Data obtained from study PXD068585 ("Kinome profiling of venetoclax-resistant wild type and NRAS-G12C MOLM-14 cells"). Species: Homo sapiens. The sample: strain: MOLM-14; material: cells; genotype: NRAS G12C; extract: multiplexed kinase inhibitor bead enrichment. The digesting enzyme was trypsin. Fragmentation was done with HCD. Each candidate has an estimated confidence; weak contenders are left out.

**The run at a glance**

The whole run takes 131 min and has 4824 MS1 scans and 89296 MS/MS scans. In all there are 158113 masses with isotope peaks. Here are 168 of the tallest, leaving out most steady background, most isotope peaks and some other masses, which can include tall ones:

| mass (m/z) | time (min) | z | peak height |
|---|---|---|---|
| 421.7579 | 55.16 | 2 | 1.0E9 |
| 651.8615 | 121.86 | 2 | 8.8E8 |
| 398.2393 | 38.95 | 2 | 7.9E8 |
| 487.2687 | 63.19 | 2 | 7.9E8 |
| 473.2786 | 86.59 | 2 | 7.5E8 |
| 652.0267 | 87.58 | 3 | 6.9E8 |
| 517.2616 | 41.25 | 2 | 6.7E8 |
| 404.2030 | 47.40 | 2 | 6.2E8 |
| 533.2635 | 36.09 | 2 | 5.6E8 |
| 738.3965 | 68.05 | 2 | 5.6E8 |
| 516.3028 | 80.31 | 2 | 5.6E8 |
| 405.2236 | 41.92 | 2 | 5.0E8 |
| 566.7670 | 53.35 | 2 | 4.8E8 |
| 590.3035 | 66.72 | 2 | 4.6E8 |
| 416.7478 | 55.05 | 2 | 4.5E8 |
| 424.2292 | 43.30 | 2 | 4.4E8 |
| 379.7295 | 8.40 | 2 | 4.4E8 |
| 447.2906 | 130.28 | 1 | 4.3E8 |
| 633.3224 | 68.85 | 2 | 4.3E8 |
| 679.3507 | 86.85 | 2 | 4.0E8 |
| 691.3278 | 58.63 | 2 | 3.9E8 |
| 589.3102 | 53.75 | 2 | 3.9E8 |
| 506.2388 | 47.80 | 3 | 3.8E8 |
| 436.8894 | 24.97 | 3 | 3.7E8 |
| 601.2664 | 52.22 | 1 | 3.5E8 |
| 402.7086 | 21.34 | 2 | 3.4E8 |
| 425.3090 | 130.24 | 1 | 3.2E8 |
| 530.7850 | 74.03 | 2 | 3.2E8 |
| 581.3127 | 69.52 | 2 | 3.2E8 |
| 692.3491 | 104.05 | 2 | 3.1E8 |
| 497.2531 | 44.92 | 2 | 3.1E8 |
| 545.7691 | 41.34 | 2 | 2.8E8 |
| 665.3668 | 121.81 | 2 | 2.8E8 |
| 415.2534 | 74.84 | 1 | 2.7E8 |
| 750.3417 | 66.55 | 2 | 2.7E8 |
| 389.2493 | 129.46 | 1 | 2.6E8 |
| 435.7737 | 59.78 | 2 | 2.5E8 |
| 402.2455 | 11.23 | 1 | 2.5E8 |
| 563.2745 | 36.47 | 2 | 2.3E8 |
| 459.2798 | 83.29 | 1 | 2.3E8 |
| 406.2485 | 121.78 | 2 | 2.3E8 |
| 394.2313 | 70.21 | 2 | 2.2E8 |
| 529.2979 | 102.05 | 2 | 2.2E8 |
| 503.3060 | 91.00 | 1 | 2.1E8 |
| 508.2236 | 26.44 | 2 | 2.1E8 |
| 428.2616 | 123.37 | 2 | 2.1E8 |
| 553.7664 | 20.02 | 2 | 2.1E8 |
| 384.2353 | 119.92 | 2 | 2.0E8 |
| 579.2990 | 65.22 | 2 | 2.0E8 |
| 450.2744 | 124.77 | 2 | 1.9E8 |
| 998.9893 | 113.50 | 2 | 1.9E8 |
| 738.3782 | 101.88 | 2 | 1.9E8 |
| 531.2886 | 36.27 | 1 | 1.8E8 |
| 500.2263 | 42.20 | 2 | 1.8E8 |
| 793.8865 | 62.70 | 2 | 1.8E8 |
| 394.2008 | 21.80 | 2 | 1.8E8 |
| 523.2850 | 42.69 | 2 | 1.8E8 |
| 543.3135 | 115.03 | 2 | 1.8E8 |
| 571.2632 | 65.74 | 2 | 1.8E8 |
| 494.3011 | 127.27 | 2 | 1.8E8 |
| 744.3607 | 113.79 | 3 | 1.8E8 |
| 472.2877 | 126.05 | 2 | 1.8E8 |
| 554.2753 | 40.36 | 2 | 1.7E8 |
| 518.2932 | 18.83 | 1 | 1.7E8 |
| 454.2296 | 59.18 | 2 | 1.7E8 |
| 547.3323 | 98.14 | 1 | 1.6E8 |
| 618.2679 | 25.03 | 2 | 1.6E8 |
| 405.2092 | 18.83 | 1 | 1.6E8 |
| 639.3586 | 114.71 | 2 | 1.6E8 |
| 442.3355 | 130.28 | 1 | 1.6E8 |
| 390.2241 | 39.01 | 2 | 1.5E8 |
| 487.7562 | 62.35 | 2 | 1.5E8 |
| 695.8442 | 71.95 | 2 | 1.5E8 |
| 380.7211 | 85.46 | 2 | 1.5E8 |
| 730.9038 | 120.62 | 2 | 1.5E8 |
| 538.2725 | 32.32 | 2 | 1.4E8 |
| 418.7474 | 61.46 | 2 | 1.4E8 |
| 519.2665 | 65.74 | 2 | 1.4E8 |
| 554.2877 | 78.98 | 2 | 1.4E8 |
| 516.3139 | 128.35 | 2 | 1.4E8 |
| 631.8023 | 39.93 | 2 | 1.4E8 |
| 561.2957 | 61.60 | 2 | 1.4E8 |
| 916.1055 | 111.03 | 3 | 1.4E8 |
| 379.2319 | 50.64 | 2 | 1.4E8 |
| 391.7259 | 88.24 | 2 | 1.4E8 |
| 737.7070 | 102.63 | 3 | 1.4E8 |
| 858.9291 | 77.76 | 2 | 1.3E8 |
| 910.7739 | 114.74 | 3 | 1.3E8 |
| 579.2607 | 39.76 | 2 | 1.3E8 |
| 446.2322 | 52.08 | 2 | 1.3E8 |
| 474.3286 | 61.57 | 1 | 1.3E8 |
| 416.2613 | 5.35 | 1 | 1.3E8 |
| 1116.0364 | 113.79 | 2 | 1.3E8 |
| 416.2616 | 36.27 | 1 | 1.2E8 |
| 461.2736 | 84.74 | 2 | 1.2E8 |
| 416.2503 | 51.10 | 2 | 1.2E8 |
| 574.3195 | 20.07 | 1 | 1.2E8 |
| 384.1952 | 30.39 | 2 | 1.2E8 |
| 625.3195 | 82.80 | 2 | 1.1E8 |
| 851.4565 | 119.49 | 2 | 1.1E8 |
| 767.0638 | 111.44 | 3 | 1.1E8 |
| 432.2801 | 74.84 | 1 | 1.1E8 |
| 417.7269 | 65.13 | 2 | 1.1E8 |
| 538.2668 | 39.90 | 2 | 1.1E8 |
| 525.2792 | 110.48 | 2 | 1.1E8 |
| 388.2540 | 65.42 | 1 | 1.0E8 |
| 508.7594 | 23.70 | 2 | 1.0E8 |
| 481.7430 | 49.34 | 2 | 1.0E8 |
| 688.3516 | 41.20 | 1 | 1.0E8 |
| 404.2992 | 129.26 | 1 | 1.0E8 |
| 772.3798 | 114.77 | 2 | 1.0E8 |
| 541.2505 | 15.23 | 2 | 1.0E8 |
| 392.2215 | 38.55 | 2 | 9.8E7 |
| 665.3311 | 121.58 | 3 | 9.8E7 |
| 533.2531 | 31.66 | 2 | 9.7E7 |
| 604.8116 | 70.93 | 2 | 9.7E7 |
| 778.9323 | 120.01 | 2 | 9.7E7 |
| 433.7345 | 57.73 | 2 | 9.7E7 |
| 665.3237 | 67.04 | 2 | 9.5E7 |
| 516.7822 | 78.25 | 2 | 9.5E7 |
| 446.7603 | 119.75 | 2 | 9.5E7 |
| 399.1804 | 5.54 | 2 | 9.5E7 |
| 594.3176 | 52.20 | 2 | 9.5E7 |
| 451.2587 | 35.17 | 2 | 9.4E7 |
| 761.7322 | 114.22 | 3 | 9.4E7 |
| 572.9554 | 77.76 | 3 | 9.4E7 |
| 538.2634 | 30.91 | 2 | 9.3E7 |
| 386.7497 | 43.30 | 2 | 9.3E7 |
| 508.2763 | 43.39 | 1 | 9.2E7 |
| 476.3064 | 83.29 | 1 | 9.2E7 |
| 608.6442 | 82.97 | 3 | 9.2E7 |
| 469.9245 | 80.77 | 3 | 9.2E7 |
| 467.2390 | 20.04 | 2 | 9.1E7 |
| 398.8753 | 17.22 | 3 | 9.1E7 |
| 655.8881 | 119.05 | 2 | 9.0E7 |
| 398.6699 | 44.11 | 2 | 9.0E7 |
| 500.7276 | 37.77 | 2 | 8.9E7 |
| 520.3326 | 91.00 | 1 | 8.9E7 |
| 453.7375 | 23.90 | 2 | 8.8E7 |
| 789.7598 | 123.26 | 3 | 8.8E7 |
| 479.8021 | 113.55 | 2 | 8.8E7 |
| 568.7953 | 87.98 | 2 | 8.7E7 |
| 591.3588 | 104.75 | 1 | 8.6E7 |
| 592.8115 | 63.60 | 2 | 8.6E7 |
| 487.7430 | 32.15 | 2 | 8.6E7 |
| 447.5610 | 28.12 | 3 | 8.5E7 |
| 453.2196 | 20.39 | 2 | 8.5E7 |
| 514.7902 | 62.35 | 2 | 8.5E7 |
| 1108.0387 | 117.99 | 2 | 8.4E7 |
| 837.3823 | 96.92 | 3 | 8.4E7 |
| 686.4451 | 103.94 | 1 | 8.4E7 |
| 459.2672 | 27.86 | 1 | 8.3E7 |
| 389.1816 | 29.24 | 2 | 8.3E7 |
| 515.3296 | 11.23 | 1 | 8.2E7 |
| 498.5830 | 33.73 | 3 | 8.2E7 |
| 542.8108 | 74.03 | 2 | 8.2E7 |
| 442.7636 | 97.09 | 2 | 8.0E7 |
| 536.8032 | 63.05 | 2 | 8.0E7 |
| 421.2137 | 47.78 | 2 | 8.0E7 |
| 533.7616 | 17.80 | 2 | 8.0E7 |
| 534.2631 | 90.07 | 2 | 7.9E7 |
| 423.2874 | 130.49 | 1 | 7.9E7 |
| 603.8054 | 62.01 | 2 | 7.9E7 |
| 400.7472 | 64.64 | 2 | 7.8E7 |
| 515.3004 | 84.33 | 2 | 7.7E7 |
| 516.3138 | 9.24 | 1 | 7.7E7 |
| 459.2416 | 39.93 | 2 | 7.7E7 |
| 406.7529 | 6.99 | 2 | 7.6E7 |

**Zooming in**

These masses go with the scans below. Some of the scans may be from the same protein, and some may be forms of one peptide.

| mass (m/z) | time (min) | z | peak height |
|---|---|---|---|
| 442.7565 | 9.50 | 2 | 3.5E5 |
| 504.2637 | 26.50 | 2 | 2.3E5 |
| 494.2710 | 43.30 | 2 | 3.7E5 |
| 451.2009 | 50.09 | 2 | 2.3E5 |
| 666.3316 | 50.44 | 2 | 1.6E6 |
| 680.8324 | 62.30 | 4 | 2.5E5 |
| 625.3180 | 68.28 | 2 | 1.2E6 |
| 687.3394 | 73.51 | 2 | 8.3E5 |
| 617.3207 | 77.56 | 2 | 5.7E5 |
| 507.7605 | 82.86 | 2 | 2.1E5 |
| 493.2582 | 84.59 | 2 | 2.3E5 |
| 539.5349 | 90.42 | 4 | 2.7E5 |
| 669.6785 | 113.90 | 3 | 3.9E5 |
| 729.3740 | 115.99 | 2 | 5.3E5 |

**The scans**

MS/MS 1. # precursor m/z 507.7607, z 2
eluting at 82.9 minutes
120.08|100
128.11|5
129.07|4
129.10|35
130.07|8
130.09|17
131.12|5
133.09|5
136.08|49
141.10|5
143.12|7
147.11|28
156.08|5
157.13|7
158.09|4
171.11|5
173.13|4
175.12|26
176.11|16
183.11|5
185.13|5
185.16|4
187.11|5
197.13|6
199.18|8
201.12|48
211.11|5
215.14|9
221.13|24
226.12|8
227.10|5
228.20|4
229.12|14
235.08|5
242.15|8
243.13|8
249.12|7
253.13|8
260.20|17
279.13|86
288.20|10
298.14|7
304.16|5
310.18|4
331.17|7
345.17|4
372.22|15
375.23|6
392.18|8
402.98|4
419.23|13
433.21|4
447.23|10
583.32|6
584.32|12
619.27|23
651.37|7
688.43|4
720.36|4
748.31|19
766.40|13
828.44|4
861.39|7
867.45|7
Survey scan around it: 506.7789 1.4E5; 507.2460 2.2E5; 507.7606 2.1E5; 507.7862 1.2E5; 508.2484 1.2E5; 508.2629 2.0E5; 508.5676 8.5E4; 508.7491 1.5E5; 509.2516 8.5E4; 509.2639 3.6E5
Peak identities: y1 +K 147.11; y2 +I 260.20; y3 +D 375.23; y5 +LY 651.37; y6 +D 766.40; y7 +T 867.45; b2 +FT 249.12; y1-H2O 129.10; y1-NH3 130.09; a2 221.13; DLY internal 392.18; immonium F 120.08; immonium Y 136.08
Candidates:
* FTDLYDIK: firm
Source protein: Clathrin heavy chain 1 (CLTC, Q00610)

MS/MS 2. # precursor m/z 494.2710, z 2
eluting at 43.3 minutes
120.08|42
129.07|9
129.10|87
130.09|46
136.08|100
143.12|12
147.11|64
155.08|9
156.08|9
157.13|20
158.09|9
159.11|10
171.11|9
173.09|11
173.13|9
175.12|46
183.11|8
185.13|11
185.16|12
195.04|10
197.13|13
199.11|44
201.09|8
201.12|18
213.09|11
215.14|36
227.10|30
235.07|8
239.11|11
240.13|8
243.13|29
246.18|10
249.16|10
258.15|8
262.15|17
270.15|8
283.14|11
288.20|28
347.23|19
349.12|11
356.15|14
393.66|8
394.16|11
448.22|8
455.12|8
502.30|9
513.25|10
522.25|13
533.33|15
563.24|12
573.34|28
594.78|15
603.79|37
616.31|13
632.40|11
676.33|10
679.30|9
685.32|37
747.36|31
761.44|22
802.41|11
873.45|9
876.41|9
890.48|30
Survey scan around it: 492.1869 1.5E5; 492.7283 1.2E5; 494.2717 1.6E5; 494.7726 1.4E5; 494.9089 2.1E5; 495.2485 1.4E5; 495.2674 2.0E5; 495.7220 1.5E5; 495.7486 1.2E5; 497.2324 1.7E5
Peak identities: y1 +K 147.11; y2 +V 246.18; y3 +T 347.23; y5 +SV 533.33; y6 +V 632.40; y7 +E 761.44; y8 +E 890.48; b2 +PE 227.10; b3 +E 356.15; y1-H2O 129.10; y1-NH3 130.09; y4-NH3^2 215.14; y8-NH3 873.45; a2 199.11
Candidates:
* PEEVSVTVK: firm
Source protein: Clathrin heavy chain 1 (CLTC, Q00610)

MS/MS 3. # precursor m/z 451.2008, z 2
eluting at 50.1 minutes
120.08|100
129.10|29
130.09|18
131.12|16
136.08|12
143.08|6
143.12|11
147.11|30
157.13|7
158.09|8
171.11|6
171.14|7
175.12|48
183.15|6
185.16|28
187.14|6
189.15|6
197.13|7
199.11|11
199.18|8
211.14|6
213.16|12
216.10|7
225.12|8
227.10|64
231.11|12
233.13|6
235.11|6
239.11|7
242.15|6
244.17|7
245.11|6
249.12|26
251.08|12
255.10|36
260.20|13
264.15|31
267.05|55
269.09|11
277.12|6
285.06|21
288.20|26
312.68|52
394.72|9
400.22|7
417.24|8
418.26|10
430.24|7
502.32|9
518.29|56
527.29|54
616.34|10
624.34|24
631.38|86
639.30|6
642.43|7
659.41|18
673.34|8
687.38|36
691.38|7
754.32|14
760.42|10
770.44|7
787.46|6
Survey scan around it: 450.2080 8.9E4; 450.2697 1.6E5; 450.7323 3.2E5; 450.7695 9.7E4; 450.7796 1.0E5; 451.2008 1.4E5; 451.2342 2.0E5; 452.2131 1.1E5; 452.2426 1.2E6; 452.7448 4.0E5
Peak identities: y1 +K 147.11; y5 639.30; y6 +D 754.32; y1-H2O 129.10; y1-NH3 130.09; a2 235.11; immonium F 120.08
Candidates:
* FDDTFEK: good
Source protein: Serine/threonine-protein kinase NLK (NLK, Q9UBE8)

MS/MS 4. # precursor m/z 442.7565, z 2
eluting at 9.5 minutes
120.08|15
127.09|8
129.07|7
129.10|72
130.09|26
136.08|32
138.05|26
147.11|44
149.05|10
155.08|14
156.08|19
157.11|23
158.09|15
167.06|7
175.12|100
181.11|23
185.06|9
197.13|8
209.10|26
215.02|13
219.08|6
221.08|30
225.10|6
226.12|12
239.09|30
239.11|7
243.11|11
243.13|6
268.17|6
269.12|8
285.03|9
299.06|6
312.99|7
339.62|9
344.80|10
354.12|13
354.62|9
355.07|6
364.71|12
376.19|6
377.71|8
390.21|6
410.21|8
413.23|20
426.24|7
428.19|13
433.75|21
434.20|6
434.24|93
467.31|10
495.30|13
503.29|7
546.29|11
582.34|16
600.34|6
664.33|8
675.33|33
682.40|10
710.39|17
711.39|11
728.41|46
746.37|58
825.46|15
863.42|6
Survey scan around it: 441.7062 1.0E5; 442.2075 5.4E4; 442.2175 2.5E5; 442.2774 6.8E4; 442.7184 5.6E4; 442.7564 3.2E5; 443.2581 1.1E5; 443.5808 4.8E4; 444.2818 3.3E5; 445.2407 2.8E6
Peak identities: y1 +R 175.12; y3 +SQ 390.21; y4 +L 503.29; y6 +PQ 728.41; y6^2 364.71; b4 495.30; b5 +S 582.34; b6 +Q 710.39; y1-H2O 157.11; y1-NH3 158.09; a4 467.31; a6 682.40; parent-H2O^2 433.75; parent-NH3^2 434.24; PQLS internal 426.24
Candidates:
* RPQLSQR: firm
Source protein: Protein furry homolog-like (FRYL, O94915)

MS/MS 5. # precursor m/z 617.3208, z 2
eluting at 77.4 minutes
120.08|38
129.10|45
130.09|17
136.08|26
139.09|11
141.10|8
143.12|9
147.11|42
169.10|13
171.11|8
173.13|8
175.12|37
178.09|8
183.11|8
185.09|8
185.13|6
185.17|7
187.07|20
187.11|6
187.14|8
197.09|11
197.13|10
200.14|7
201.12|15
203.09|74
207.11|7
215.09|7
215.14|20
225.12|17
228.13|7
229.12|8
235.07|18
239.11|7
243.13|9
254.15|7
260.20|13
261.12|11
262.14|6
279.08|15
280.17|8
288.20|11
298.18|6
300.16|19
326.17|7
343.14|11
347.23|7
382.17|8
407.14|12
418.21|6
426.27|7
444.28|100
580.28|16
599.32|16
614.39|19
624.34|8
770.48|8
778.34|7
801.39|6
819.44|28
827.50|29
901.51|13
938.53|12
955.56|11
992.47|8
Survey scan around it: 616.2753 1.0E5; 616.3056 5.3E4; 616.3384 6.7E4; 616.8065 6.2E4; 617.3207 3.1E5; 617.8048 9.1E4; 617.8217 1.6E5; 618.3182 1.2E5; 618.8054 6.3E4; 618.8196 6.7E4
Peak identities: y1 +K 147.11; y2 +I 260.20; y3 +S 347.23; y4 +P 444.28; y6 +GI 614.39; y8 +GV 770.48; y9 +G 827.50; y10 +Q 955.56; b2 +M(ox)M 279.08; b3 +Q 407.14; y1-H2O 129.10; y1-NH3 130.09; y4-H2O 426.27; y10-NH3 938.53; b2-CH4SO 215.09; b3-CH4SO 343.14; IPS-H2O internal 280.17; IPS internal 298.18
Candidates:
* M(ox)MQGGVGIPSIK: fair
* MM(ox)QGGVGIPSIK: speculative
These differ only in where the modification sits.
Source protein: Casein kinase I isoform epsilon (CSNK1E, P49674)

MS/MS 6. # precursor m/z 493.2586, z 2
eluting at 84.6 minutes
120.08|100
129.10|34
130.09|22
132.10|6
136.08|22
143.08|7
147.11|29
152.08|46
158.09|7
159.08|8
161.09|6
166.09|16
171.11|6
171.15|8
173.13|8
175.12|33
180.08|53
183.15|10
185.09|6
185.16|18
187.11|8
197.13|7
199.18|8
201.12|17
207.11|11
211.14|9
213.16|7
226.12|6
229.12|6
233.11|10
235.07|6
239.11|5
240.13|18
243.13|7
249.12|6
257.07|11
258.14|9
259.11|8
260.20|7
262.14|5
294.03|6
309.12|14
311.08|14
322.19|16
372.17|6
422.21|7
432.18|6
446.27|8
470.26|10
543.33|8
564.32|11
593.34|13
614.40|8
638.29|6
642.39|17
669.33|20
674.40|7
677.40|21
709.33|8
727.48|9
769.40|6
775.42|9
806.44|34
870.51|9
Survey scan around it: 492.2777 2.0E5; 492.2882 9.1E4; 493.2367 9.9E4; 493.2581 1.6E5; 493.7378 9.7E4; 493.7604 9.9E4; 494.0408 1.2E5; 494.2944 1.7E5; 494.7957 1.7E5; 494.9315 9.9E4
Peak identities: y1 +R 175.12; y2 +F 322.19; y4 +IE 564.32; y5 +L 677.40; y6 +E 806.44; b1 +(ac)-H 180.08; b2 +E 309.12; b3 +L 422.21; y1-NH3 158.09; a1 152.08; immonium F 120.08
Candidates:
* (ac)-HELIEFR: good
Source protein: Clathrin heavy chain 1 (CLTC, Q00610)

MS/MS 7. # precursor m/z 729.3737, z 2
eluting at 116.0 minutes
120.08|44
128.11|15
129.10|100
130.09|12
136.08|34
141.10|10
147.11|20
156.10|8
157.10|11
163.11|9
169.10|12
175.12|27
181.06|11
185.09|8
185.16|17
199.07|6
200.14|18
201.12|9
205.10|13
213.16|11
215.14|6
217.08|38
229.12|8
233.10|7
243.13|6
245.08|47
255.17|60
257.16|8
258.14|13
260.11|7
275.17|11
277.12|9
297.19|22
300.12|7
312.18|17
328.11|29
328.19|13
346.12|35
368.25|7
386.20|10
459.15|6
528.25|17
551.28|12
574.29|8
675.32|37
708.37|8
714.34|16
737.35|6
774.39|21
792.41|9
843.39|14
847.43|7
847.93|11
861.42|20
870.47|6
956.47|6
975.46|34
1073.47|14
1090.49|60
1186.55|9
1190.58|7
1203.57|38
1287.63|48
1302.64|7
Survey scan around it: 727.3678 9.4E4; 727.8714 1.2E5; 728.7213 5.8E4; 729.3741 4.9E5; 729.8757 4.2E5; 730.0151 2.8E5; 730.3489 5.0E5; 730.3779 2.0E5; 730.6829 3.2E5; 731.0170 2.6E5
Peak identities: y1 +R 175.12; y2 +H 312.18; y4 +SE 528.25; y5 +F 675.32; y6 +V 774.39; y7 +S 861.42; y8 +N 975.46; y9 +D 1090.49; y10 +L 1203.57; y11 +V 1302.64; b1 +(ac)-I 156.10; b2 +V 255.17; b3 +L 368.25; y9-NH3 1073.47; y10-NH3 1186.55; a1 128.11; VLD internal 328.19; immonium F 120.08
Candidates:
* (ac)-IVLDNSVFSEHR: good
Source protein: Clathrin heavy chain 1 (CLTC, Q00610) (or a close relative)

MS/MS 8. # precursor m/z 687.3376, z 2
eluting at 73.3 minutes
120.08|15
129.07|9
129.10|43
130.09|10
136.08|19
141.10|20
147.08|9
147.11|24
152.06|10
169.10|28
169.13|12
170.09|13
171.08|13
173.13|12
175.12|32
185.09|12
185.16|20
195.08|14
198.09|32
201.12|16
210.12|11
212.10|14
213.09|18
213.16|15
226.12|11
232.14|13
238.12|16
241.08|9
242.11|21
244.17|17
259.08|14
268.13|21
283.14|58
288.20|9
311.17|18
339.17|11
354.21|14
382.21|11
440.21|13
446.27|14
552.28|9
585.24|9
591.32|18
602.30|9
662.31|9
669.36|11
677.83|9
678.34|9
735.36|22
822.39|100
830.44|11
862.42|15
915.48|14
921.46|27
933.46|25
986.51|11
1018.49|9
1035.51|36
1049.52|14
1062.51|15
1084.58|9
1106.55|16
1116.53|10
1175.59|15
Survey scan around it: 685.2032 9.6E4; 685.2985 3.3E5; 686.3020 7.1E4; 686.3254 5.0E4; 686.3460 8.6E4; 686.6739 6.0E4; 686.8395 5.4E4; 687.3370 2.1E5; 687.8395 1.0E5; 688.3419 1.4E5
Peak identities: y1 +R 175.12; y2 +G 232.14; y4 +LT 446.27; y7 +SSD 735.36; y8 +S 822.39; y9 +V 921.46; y10 +N 1035.51; y11 +A 1106.55; y12^2 +P 602.30; b2 +(ac)-GA 171.08; b3 +P 268.13; b4 +A 339.17; b6 +NV 552.28; y10-NH3 1018.49; a4 311.17; parent-H2O^2 678.34; PAN internal 283.14; PANV internal 382.21
Candidates:
* (ac)-GAPANVSSSDLTGR: good
Source protein: Casein kinase I isoform epsilon (CSNK1E, P49674)

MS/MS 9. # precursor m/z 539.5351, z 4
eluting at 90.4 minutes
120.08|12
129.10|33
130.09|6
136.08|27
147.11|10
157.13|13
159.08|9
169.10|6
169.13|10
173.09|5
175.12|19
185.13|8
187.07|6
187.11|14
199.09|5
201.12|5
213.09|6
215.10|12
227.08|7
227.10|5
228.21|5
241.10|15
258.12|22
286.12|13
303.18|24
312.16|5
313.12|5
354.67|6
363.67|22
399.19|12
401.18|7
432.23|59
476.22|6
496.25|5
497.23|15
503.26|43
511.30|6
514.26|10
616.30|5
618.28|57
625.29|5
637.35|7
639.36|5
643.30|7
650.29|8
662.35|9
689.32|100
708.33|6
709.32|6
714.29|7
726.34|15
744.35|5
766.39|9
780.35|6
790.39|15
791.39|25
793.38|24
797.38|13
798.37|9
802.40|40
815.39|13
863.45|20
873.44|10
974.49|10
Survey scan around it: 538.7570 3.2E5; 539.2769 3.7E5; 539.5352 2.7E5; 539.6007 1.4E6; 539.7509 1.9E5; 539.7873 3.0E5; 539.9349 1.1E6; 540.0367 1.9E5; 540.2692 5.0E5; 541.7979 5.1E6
Peak identities: y1 +K 147.11; y11^2 662.35; y1-H2O 129.10; y1-NH3 130.09; b7-NH3 744.35; b8-NH3 815.39; immonium Y 136.08
Candidates:
* YKPVDASALGLHDYHDIIK: speculative
Source protein: Bromodomain-containing protein 2 (BRD2, P25440), if the peptide is right

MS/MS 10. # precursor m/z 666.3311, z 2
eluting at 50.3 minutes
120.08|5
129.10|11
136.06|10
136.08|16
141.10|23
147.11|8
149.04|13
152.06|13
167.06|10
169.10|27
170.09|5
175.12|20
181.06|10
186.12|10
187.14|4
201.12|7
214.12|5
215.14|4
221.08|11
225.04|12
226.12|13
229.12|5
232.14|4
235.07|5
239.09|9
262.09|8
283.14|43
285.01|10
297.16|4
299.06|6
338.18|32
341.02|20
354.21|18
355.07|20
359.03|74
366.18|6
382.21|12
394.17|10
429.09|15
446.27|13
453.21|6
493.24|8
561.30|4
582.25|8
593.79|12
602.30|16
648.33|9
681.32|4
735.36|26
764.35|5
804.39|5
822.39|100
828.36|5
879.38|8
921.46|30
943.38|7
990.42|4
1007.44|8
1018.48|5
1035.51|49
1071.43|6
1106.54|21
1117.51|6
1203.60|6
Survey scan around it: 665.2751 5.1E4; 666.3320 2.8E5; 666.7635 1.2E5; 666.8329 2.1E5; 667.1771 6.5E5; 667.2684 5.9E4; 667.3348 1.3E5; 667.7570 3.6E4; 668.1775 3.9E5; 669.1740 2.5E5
Relative to scan 8, this peptide measures about 42.01 Da lighter. The peaks in common include that scan's y2, y4, y7, y8, y9, y10, y11 and y12^2. Shifted by that mass: that scan's b3 to 226.12, b4 to 297.16.
Peak identities: y1 +R 175.12; y2 +G 232.14; y4 +LT 446.27; y5 +D 561.30; y6 +S 648.33; y7 +S 735.36; y8 +S 822.39; y9 +V 921.46; y10 +N 1035.51; y11 +A 1106.54; y12 +P 1203.60; y12^2 602.30; b3 +GAP 226.12; b4 +A 297.16; y8-H2O 804.39; y10-NH3 1018.48; y12-NH3^2 593.79; b5-NH3 394.17; b6-NH3 493.24; PAN internal 283.14; PANV internal 382.21
Candidates:
* GAPANVSSSDLTGR: firm
Source protein: Casein kinase I isoform epsilon (CSNK1E, P49674)

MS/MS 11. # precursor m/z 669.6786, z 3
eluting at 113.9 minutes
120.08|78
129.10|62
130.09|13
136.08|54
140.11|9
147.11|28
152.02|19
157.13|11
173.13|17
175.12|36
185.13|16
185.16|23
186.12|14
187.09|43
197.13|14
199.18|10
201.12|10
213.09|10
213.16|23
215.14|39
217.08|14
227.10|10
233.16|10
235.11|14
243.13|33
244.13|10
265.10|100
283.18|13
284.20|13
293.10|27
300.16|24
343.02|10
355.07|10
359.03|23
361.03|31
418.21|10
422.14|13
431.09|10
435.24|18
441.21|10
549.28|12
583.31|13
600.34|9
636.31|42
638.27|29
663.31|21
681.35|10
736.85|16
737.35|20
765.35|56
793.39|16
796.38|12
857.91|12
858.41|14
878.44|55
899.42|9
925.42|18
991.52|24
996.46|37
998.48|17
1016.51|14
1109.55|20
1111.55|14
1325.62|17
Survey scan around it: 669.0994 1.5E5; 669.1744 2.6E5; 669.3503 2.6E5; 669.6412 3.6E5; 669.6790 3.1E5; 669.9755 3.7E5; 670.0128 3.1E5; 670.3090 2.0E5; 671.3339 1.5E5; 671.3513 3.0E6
Peak identities: y1 +R 175.12; y3 +PY 435.24; y4 +N 549.28; y5 +S 636.31; y6 +E 765.35; y7 +L 878.44; y8 +L 991.52; b2 +KD 244.13; b5 +PEL 583.31; b9 1016.51; y3-NH3 418.21; b2-NH3 227.10; b8-H2O 899.42; immonium Y 136.08
Candidates:
* KDPELW(kyn)GSVLLESNPYR: good
Source protein: Clathrin heavy chain 1 (CLTC, Q00610)

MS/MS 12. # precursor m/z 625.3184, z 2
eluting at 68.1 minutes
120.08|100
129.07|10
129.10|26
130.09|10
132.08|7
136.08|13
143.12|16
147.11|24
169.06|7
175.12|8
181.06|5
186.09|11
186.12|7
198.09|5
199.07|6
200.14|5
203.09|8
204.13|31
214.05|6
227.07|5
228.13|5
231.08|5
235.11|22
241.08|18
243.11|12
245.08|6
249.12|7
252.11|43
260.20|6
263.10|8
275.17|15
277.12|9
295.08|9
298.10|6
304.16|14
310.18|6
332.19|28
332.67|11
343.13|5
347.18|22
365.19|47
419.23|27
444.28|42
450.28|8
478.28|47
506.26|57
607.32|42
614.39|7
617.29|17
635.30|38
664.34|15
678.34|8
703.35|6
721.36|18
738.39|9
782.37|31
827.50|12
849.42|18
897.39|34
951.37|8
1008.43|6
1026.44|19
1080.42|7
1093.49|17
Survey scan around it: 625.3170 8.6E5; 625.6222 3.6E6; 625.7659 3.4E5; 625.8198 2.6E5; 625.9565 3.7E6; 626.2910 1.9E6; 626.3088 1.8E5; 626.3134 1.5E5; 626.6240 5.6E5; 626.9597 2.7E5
Peak identities: y1 +K 147.11; y2 +I 260.20; y4 +PS 444.28; y6 +GI 614.39; y9 +GGV 827.50; y10^2 +Q 478.28; b2 +M(ox)M(ox) 295.08; y1-H2O 129.10; y1-NH3 130.09; b2-CH4SO 231.08
Candidates:
* M(ox)M(ox)QGGVGIPSIK: good
Source protein: Casein kinase I isoform epsilon (CSNK1E, P49674)

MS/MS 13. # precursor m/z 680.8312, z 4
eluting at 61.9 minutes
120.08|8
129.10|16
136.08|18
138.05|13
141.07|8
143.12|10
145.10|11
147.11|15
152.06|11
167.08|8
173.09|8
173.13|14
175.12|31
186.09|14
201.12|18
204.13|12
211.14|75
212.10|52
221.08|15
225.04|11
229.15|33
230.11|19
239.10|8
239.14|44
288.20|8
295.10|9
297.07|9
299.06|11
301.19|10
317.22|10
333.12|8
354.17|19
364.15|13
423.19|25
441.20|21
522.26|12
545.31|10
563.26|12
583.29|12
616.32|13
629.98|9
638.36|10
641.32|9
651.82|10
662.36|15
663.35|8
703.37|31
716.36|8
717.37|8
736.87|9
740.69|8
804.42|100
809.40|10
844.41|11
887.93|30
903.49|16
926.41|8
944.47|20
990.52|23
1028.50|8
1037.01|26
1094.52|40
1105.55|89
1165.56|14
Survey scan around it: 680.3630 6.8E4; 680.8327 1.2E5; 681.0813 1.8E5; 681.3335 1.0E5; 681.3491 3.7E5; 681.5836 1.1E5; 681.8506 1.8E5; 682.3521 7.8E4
Peak identities: y1 +R 175.12; y5 583.29; y7 +PE 809.40; y10 +PTS 1094.52; y11 +A 1165.56; y12^2 +H 651.82; y14^2 +GL 736.87; y16^2 +SQ 844.41; y17^2 +S 887.93; y18^2 +L 944.47; y18^3 629.98; y20^2 +GQ 1037.01; y21^3 +M(ox) 740.69; y25^4 641.32; b3 +ASA 230.11; y20-NH3^2 1028.50; b2-H2O 141.07; b3-H2O 212.10; M(ox)GQ internal 333.12
Candidates:
* ASAVTAM(ox)GQLSSQGLHAPTSPEHAEAR: firm
Source protein: Integrator complex assembly factor BRAT1 (BRAT1, Q6PJG6)

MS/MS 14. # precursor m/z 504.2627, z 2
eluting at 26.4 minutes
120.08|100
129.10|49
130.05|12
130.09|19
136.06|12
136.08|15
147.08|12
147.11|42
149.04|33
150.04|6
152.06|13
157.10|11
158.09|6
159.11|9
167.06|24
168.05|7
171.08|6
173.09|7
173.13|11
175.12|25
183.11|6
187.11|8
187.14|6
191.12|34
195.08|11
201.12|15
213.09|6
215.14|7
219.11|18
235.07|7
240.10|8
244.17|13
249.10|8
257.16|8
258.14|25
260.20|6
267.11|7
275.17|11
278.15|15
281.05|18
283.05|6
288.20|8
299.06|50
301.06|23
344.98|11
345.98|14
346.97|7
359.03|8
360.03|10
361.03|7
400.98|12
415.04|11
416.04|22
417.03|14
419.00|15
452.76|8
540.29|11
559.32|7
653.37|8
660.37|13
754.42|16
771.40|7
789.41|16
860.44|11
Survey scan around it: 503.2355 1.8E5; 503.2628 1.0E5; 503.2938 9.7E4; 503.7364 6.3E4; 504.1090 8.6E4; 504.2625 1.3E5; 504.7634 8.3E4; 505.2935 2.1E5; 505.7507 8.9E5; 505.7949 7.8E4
Peak identities: y1 +K 147.11; y2 +Q 275.17; y5 +GQV 559.32; y6 +T 660.37; y7 +E 789.41; y8 +A 860.44; b2 +FA 219.11; y1-H2O 129.10; y1-NH3 130.09; y2-H2O 257.16; y2-NH3 258.14; y7-H2O 771.40; a2 191.12; immonium F 120.08
Candidates:
* FAETGQVQK: firm
Source protein: Clathrin heavy chain 1 (CLTC, Q00610)

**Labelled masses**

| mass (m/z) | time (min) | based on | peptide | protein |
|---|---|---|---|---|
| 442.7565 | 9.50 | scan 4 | RPQLSQR | FRYL |
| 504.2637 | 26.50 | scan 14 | FAETGQVQK | CLTC |
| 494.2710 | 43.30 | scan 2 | PEEVSVTVK | CLTC |
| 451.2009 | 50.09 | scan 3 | FDDTFEK | NLK |
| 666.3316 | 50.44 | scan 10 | GAPANVSSSDLTGR | CSNK1E |
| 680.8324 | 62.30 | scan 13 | ASAVTAM(ox)GQLSSQGLHAPTSPEHAEAR | BRAT1 |
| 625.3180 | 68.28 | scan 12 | M(ox)M(ox)QGGVGIPSIK | CSNK1E |
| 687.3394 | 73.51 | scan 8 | (ac)-GAPANVSSSDLTGR | CSNK1E |
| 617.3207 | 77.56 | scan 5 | M(ox)MQGGVGIPSIK (site uncertain) | CSNK1E |
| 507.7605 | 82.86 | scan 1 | FTDLYDIK | CLTC |
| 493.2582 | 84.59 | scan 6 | (ac)-HELIEFR | CLTC |
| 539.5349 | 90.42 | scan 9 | YKPVDASALGLHDYHDIIK (only a guess) | BRD2, if the peptide is right |
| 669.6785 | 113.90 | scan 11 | KDPELW(kyn)GSVLLESNPYR | CLTC |
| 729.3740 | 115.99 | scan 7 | (ac)-IVLDNSVFSEHR | CLTC (or a close relative) |

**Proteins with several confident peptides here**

- Scans 1, 2, 6, 7, 11 and 14: 6 peptides of Clathrin heavy chain 1 (CLTC, Q00610). These scans cover residues 492-500, 630-637, 951-967, 985-993, 1011-1022 and 1502-1508 of its 1675 residues. 1 of the peptides could also come from a close relative.
- Scans 5, 8, 10 and 12: 2 peptides of Casein kinase I isoform epsilon (CSNK1E, P49674). These scans cover residues 58-69 and 383-396 of its 416 residues.